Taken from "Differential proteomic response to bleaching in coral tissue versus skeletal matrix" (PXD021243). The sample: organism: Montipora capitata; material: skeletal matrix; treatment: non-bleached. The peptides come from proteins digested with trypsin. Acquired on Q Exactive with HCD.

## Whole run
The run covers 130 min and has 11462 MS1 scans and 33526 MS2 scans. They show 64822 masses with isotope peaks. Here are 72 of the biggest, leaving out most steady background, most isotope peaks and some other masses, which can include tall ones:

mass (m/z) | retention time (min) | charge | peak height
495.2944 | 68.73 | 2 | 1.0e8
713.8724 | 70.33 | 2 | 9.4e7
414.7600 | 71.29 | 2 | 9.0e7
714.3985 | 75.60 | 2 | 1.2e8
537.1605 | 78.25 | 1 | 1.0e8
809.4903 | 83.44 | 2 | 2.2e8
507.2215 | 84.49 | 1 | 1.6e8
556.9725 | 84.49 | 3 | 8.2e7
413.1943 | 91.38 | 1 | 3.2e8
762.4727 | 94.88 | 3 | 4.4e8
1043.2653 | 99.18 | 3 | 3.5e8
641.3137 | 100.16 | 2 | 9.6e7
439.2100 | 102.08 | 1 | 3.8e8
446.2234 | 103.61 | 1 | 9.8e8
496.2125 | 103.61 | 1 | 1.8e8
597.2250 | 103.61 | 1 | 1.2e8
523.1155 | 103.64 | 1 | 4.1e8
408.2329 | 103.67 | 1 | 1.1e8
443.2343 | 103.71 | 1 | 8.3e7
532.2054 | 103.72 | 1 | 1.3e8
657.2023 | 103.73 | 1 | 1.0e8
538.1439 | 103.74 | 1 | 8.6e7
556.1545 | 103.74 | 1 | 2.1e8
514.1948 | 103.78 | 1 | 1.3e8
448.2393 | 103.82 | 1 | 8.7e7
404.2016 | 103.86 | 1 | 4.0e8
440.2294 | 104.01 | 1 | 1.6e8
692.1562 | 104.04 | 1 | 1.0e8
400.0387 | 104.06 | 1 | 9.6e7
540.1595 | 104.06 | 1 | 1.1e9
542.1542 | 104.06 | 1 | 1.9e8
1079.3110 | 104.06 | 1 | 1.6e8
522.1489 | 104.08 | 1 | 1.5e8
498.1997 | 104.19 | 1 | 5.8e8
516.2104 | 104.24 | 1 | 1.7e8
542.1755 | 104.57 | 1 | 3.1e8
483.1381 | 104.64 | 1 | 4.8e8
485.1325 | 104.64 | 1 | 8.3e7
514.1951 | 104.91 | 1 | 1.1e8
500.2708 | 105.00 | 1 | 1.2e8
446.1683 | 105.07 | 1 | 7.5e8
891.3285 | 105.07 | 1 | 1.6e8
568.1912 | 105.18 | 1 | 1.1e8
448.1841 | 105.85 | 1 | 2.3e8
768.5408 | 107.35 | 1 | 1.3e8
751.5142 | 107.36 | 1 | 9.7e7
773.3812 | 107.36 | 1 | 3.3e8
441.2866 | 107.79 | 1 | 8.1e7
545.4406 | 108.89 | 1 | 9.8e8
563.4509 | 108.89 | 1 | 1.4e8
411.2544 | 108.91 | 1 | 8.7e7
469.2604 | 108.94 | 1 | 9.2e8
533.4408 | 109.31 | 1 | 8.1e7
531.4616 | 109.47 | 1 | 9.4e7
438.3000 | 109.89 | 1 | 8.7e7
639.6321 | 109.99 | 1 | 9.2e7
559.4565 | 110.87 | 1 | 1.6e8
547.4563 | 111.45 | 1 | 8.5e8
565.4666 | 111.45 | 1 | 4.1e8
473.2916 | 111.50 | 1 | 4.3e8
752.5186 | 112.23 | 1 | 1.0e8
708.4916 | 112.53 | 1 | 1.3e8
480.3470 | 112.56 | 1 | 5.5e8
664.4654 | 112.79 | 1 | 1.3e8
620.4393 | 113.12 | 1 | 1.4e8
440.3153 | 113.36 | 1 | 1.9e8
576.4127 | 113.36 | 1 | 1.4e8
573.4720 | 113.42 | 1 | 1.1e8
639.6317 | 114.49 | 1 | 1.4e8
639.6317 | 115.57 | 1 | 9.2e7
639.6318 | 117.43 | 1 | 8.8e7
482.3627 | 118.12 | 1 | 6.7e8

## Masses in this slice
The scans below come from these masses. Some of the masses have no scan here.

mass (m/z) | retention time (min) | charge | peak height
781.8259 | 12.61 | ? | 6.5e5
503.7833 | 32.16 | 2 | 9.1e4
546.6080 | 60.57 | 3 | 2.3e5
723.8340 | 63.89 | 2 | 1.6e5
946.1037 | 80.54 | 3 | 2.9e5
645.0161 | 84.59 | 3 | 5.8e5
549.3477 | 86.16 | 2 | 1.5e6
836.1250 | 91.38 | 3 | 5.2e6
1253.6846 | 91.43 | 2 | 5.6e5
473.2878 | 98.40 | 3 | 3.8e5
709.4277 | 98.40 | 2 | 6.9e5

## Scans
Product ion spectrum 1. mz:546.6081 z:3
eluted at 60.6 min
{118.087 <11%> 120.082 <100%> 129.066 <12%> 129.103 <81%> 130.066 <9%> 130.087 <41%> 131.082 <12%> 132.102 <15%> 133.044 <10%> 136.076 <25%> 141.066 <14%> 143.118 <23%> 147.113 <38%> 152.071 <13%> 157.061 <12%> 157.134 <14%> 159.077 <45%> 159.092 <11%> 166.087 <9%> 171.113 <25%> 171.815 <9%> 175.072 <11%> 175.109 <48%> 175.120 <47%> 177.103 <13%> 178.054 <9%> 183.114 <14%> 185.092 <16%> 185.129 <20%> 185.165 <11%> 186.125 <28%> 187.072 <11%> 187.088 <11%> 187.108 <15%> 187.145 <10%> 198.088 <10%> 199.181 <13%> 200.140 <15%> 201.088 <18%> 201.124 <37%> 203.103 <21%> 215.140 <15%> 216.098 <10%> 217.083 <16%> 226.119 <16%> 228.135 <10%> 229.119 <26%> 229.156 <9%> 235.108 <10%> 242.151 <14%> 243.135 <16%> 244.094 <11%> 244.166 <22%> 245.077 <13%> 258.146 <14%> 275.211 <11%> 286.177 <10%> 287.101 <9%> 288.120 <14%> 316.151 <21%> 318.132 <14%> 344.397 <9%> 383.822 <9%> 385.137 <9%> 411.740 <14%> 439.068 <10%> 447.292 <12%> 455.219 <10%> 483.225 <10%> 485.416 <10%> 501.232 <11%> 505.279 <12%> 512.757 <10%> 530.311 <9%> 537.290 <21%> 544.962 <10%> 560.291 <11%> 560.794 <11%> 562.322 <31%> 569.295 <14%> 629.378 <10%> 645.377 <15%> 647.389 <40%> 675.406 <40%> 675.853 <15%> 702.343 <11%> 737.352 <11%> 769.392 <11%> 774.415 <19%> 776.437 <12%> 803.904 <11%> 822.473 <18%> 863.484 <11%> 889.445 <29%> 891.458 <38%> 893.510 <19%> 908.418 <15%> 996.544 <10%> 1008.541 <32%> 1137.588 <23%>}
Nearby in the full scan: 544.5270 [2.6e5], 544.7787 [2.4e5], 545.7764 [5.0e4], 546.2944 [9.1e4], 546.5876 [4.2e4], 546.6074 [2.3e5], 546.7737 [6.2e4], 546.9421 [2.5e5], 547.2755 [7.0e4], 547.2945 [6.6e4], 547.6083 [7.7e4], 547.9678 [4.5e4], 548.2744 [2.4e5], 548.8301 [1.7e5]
Fragment matches:
120.082 Imm-F
129.103 y(1)-H2O
130.087 y(1)-NH3
131.082 a(2)
141.066 b(2)-H2O
147.113 y(1)
159.077 b(2)
275.211 y(2)
288.120 b(3)
385.137 b(4)-NH3
411.740 y(7)(2+)
447.292 y(4)
483.225 b(5)-H2O
501.232 b(5)
560.291 y(10)-H2O(2+)
560.794 y(10)-H2O(2+)+i
562.322 y(5)
569.295 y(10)(2+)
675.406 y(6)
675.853 y(12)(2+)
737.352 b(14)-H2O(2+)
822.473 y(7)
893.510 y(8)
1008.541 y(9)
1137.588 y(10)
Match: TGENVEDAFLDTAKK
Est. probability: 99%
Could also be: -

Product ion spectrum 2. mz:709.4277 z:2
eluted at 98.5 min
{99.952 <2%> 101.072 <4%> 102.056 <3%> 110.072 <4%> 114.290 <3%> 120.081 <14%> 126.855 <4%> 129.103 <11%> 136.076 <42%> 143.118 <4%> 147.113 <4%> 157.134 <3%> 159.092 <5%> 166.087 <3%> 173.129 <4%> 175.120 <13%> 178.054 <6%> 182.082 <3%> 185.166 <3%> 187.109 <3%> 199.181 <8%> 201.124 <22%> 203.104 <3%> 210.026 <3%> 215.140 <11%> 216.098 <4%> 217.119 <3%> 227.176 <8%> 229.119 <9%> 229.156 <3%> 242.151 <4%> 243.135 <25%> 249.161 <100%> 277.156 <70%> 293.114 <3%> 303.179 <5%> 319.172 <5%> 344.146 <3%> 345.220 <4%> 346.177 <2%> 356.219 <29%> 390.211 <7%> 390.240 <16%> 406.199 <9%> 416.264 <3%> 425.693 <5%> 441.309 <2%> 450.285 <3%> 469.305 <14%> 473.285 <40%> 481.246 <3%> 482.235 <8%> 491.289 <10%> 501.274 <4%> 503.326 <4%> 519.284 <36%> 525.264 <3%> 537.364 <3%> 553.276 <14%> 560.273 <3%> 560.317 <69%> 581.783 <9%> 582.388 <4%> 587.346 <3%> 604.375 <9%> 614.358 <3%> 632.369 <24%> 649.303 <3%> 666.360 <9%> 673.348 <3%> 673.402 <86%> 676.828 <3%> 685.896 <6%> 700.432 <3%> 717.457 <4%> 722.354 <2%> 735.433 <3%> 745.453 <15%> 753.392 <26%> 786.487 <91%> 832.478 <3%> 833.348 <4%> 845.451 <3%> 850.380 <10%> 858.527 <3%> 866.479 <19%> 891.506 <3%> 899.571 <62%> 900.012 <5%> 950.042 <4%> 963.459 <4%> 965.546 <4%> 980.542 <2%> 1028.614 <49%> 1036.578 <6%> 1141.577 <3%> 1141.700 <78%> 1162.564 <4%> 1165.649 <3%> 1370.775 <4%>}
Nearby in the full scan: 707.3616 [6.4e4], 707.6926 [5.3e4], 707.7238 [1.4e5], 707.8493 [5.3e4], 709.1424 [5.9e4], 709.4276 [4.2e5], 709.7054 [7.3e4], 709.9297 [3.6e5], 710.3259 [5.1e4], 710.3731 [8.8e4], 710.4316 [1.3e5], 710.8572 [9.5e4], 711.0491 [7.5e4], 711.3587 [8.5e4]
Fragment matches:
101.072 Imm-Q
102.056 Imm-E
136.076 Imm-Y
173.129 int(IS-CO)
175.120 y(1)
199.181 int(IL-CO)
201.124 int(IS)
215.140 int(LE-CO)
227.176 int(IL)
242.151 int(LQ)
243.135 int(LE)
249.161 a(2)
277.156 b(2)
303.179 y(2)
356.219 int(ILE)
390.240 b(3)
416.264 y(3)
450.285 y(8)(2+)
469.305 int(ILEL)
473.285 y(4)
491.289 a(4)
501.274 b(4)-H2O
519.284 b(4)
560.317 y(5)
604.375 a(5)
614.358 b(5)-H2O
632.369 b(5)
673.402 y(6)
717.457 a(6)
745.453 b(6)
786.487 y(7)
899.571 y(8)
1028.614 y(9)
1141.700 y(10)
Match: YILELLISGLQR
Est. probability: 99%
Could also be: -

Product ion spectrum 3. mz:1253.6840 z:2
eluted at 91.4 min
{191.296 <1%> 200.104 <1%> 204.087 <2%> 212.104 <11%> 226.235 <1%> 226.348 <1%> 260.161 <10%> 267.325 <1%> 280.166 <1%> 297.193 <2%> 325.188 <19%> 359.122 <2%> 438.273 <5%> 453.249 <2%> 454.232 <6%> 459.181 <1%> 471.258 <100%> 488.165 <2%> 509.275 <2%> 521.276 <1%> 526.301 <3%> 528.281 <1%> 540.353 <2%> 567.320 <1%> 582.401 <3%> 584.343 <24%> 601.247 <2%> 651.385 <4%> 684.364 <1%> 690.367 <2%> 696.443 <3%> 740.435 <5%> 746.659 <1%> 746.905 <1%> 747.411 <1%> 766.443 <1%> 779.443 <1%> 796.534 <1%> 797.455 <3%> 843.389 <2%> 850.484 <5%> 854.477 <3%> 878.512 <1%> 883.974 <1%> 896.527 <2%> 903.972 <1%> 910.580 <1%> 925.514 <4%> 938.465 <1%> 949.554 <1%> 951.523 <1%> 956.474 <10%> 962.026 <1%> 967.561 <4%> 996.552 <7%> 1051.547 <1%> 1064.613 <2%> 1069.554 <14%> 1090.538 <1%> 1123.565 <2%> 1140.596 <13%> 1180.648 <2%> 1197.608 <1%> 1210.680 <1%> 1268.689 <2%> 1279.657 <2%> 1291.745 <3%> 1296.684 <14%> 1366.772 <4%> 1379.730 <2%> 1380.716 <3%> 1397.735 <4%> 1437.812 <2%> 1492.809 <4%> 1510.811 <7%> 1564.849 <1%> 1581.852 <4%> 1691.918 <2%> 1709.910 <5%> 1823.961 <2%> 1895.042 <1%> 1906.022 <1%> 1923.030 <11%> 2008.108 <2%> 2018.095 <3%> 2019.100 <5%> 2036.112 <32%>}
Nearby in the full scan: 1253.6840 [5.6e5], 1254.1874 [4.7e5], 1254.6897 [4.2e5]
Fragment matches:
200.104 int(AQ)
212.104 int(PN)
260.161 y(2)
325.188 int(LPN)
359.122 b(3)
438.273 int(LPNI)
453.249 y(4)-H2O
454.232 y(4)-NH3
471.258 y(4)
488.165 b(4)
567.320 y(5)-NH3
584.343 y(5)
601.247 b(5)
690.367 b(13)-H2O(2+)
740.435 y(7)
746.905 b(14)-H2O(2+)
747.411 b(14)-H2O(2+)+i
797.455 y(8)
843.389 b(7)
883.974 b(17)(2+)
903.972 b(18)-NH3(2+)
925.514 y(9)
938.465 b(8)-H2O
956.474 b(8)
962.026 b(19)(2+)
996.552 y(10)
1051.547 b(9)-H2O
1069.554 b(9)
1123.565 b(10)-NH3
1140.596 b(10)
1180.648 b(23)(2+)
1197.608 b(11)
1210.680 y(12)
1268.689 a(12)
1279.657 b(12)-NH3
1291.745 y(13)-H2O
1296.684 b(12)
1366.772 y(14)
1379.730 b(13)-H2O
1380.716 b(13)-NH3
1397.735 b(13)
1437.812 y(15)
1492.809 b(14)-H2O
1510.811 b(14)
1581.852 b(15)
1691.918 b(16)-H2O
1709.910 b(16)
1823.961 b(18)
1895.042 a(19)
1923.030 b(19)
2008.108 a(20)
2018.095 b(20)-H2O
2019.100 b(20)-NH3
2036.112 b(20)
Match: NDEELNKLLAGVTIAQGGVLPNIQ
Est. probability: 99%
Could also be: -

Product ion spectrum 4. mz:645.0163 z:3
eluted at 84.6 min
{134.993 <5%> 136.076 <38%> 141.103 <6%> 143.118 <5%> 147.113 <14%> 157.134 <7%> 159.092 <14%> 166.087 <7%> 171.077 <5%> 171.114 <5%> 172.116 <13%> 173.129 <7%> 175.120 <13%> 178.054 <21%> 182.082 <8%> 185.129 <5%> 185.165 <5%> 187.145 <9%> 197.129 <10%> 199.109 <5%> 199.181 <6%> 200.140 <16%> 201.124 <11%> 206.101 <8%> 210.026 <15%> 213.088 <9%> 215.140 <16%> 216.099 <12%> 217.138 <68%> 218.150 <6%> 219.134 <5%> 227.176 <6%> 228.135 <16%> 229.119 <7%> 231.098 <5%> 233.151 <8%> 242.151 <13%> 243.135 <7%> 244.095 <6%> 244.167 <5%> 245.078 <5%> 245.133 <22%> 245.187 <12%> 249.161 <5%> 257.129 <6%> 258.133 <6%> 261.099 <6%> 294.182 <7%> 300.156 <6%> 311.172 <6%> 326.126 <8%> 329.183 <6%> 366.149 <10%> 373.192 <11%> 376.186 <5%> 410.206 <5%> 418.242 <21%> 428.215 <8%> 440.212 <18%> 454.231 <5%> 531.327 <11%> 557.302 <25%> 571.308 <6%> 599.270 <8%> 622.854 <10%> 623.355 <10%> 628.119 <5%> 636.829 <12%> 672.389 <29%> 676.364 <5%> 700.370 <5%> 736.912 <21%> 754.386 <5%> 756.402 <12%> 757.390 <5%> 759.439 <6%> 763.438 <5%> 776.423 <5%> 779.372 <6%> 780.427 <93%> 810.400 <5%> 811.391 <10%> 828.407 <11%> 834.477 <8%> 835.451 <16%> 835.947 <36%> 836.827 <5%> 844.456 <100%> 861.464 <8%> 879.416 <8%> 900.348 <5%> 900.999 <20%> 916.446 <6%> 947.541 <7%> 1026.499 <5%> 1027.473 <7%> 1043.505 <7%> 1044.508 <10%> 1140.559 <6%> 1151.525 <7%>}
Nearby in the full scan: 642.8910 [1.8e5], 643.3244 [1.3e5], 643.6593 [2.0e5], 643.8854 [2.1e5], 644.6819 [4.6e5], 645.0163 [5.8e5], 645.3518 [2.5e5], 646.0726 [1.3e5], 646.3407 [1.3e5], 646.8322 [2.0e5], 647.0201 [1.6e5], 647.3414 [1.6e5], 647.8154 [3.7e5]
Fragment matches:
175.120 y(1)
217.138 a(2)
245.133 b(2)
311.172 int(LQS-H2O)
329.183 int(LQS)
373.192 b(3)
418.242 y(4)
531.327 y(5)
622.854 y(11)(2+)
623.355 y(11)(2+)+i
672.389 y(12)(2+)
736.912 y(13)(2+)
759.439 y(7)
780.427 y(14)(2+)
835.451 y(15)-H2O(2+)
835.947 y(15)-NH3(2+)
844.456 y(15)(2+)
900.999 y(16)(2+)
Match: MLQSEVSRLEDLLAATR selected as M+1
Est. probability: 99%
Could also be: -

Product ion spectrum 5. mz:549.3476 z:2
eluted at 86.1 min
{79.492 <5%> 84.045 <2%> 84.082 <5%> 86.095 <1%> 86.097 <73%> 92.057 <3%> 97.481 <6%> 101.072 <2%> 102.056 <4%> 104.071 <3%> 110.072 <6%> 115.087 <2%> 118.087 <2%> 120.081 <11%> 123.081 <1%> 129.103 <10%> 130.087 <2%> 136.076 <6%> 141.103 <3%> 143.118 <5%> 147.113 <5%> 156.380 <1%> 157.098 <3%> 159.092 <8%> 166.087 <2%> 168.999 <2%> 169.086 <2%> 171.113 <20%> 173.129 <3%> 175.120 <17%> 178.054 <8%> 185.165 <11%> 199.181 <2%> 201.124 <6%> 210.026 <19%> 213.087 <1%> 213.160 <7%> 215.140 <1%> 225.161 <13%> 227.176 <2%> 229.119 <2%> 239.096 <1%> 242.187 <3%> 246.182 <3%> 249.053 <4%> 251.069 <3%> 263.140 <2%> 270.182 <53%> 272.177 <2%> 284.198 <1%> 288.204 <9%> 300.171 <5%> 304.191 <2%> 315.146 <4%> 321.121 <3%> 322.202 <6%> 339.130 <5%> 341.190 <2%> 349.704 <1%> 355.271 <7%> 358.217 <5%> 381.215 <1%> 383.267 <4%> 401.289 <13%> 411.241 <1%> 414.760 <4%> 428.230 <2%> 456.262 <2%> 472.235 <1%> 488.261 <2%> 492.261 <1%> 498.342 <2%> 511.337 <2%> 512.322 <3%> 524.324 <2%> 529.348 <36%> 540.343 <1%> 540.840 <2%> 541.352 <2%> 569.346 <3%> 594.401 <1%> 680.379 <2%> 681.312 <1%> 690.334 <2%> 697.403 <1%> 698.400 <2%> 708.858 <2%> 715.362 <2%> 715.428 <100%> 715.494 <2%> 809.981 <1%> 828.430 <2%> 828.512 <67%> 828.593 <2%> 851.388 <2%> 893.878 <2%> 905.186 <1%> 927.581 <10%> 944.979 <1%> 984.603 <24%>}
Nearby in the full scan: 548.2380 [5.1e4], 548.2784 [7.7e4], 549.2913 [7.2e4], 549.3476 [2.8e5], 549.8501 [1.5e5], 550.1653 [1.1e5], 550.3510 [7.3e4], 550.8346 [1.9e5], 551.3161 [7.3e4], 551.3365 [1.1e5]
Fragment matches:
84.045 Imm-Q-NH3
86.097 Imm-L/I
101.072 Imm-Q
129.103 int(GV-CO)
143.118 a(2)
157.098 int(GV)
159.092 Imm-W
171.113 b(2)
175.120 y(1)
185.165 int(VL-CO)
199.181 int(II-CO)
213.160 int(VL)
227.176 int(II)
242.187 a(3)
270.182 b(3)
272.177 int(LW-CO)
288.204 y(2)
300.171 int(LW)
315.146 int(WQ)
349.704 y(5)-NH3(2+)
355.271 a(4)
358.217 y(5)(2+)
383.267 b(4)
401.289 y(3)
414.760 y(6)(2+)
428.230 int(LWQ)
456.262 int(GVLW)
511.337 y(4)-H2O
512.322 y(4)-NH3
529.348 y(4)
540.343 p-H2O(2+)
540.840 p-H2O(2+)+i
541.352 a(5)
569.346 b(5)
680.379 b(6)-NH3
697.403 b(6)
698.400 y(5)-NH3
715.428 y(5)
828.512 y(6)
927.581 y(7)
984.603 y(8)
Match: LGVLWQIIR
Est. probability: 99%
Could also be: -

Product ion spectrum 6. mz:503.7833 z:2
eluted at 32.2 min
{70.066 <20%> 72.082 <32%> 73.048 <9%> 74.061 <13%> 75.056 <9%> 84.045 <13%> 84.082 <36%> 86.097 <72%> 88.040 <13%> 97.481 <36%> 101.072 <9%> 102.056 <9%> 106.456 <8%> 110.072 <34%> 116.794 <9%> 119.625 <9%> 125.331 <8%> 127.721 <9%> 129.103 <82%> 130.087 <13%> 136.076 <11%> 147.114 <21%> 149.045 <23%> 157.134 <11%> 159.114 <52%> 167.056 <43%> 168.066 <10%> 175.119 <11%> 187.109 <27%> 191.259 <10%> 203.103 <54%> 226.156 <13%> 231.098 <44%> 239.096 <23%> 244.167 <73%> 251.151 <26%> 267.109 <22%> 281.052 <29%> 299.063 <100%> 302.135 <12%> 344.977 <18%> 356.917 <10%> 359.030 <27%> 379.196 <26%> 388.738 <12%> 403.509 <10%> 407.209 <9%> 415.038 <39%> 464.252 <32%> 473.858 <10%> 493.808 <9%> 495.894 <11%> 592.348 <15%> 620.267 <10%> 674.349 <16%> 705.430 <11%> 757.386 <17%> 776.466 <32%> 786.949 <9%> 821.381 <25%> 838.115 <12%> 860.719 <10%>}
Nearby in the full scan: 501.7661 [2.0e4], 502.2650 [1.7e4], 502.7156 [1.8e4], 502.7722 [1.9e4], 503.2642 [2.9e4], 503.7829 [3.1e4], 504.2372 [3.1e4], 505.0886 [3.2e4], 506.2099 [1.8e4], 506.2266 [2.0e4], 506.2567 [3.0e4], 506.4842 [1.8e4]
Fragment matches:
70.066 Imm-P
74.061 a(1)
84.045 Imm-E-H2O
84.082 Imm-K-NH3
86.097 Imm-L/I
102.056 Imm-E
129.103 y(1)-H2O
130.087 y(1)-NH3
136.076 Imm-Y
147.114 y(1)
187.109 y(2)-NH3
203.103 a(2)
231.098 b(2)
302.135 b(3)
388.738 y(7)(2+)
464.252 y(4)
592.348 y(5)
705.430 y(6)
776.466 y(7)
Match: TEALKPYGK
Est. probability: 99%
Could also be: -

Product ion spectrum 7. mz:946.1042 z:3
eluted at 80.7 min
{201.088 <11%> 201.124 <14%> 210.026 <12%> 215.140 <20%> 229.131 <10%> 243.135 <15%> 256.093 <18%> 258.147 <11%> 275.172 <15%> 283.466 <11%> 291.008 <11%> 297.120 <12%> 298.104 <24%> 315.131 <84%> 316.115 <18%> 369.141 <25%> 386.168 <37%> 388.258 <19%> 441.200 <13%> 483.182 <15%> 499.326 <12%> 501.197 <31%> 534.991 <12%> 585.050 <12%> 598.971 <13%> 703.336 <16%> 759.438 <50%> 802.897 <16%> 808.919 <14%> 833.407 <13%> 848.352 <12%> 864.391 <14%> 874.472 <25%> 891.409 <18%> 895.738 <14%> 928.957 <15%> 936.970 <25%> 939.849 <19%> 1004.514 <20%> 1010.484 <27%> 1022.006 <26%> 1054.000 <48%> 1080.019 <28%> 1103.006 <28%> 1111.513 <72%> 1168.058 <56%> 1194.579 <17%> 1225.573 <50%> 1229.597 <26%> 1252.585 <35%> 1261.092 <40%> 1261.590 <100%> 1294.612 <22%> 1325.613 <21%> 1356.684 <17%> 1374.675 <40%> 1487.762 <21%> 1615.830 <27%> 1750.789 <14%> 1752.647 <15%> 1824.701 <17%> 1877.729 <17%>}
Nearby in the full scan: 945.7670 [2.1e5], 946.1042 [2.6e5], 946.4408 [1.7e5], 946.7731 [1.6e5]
Fragment matches:
258.147 y(2)-NH3
275.172 y(2)
297.120 b(3)-H2O
298.104 b(3)-NH3
315.131 b(3)
316.115 int(EAD)
369.141 b(4)-NH3
386.168 b(4)
388.258 y(3)
483.182 b(5)-H2O
501.197 b(5)
759.438 y(7)
874.472 y(8)
1374.675 y(12)
1487.762 y(13)
Match: NAEADLEN[+0.9840]MQETIEELEDGKADLQK selected as M+2
Est. probability: 65%
Could also be: NAEADLENMQ[+0.9840]ETIEELEDGKADLQK selected as M+2, probability 20%

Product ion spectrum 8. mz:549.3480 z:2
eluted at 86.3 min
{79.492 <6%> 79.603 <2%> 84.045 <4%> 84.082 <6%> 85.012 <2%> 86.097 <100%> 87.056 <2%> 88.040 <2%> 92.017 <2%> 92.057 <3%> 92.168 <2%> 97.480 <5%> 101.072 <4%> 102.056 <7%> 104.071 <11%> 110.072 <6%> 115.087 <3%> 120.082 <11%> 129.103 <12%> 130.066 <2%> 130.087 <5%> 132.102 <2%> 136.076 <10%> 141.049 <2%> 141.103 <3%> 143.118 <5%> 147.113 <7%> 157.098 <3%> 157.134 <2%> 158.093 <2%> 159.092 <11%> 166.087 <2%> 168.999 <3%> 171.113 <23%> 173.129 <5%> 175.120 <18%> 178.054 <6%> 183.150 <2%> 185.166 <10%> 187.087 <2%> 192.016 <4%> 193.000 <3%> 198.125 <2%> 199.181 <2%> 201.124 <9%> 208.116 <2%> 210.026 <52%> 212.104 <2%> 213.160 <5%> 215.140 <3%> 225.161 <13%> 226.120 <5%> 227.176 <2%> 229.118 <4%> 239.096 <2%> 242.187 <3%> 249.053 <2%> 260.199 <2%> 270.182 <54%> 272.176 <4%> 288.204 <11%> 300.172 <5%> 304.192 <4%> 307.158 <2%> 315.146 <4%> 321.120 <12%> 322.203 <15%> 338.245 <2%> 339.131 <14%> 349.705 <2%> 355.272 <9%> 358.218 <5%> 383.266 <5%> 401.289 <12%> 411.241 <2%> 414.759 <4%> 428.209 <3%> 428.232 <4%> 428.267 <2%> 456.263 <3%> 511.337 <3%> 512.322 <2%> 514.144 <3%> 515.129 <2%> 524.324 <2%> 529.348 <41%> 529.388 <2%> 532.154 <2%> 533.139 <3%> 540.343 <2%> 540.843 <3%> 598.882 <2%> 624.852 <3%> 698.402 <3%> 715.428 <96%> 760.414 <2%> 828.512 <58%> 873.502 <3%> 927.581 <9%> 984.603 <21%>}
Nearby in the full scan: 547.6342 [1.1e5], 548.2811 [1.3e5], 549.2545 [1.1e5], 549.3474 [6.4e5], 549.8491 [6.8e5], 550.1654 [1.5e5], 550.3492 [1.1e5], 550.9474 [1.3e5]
The same precursor as scan 5 and at about the same time. The peaks in common include that scan's y(3), y(4), y(5), y(5)(2+), y(6), y(6)(2+), y(7) and y(8).
Fragment matches:
84.045 Imm-Q-NH3
86.097 Imm-L/I
101.072 Imm-Q
129.103 int(GV-CO)
143.118 a(2)
157.098 int(GV)
158.093 y(1)-NH3
159.092 Imm-W
171.113 b(2)
175.120 y(1)
185.166 int(VL-CO)
199.181 int(II-CO)
213.160 int(VL)
227.176 int(II)
242.187 a(3)
270.182 b(3)
272.176 int(LW-CO)
288.204 y(2)
300.172 int(LW)
315.146 int(WQ)
349.705 y(5)-NH3(2+)
355.272 a(4)
358.218 y(5)(2+)
383.266 b(4)
401.289 y(3)
414.759 y(6)(2+)
428.232 int(LWQ)
456.263 int(GVLW)
511.337 y(4)-H2O
512.322 y(4)-NH3
529.348 y(4)
540.343 p-H2O(2+)
698.402 y(5)-NH3
715.428 y(5)
828.512 y(6)
927.581 y(7)
984.603 y(8)
Match: LGVLWQIIR
Est. probability: 99%
Could also be: -

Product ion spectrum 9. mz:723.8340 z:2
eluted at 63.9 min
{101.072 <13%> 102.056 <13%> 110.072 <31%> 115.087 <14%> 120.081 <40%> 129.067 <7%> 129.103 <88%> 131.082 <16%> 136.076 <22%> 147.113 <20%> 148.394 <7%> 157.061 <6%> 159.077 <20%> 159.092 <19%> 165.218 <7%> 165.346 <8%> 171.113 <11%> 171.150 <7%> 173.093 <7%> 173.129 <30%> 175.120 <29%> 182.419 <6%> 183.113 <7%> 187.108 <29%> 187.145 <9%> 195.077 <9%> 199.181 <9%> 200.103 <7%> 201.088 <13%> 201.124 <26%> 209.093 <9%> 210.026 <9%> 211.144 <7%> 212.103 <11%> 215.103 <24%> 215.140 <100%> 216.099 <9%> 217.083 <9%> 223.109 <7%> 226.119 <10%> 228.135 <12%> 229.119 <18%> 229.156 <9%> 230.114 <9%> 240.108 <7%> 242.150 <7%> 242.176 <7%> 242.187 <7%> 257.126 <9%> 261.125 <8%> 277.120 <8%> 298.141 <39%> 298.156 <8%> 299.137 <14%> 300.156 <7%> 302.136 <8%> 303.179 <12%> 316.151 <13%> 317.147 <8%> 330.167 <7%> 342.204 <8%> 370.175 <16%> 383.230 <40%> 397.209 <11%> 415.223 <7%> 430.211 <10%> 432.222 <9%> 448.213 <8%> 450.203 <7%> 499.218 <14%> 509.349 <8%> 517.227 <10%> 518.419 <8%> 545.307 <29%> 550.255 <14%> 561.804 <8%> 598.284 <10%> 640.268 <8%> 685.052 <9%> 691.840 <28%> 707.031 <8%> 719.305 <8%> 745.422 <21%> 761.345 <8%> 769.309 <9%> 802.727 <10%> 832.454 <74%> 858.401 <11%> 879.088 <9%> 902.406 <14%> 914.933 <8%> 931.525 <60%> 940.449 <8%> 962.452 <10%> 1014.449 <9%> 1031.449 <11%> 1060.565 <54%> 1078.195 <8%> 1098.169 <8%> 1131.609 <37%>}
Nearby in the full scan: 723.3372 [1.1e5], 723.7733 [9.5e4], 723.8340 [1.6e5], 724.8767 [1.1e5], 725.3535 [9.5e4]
Fragment matches: no assignments
Match: none found

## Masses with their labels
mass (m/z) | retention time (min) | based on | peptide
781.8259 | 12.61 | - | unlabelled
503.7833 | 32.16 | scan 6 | TEALKPYGK
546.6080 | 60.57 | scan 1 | TGENVEDAFLDTAKK
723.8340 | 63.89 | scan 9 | unlabelled
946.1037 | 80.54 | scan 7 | NAEADLEN[+0.9840]MQETIEELEDGKADLQK selected as M+2 (uncertain)
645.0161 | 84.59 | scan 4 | MLQSEVSRLEDLLAATR selected as M+1
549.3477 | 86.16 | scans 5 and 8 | LGVLWQIIR
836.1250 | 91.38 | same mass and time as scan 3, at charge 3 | NDEELNKLLAGVTIAQGGVLPNIQ
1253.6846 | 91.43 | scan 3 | NDEELNKLLAGVTIAQGGVLPNIQ
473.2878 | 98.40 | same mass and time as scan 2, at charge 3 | YILELLISGLQR
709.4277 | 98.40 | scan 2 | YILELLISGLQR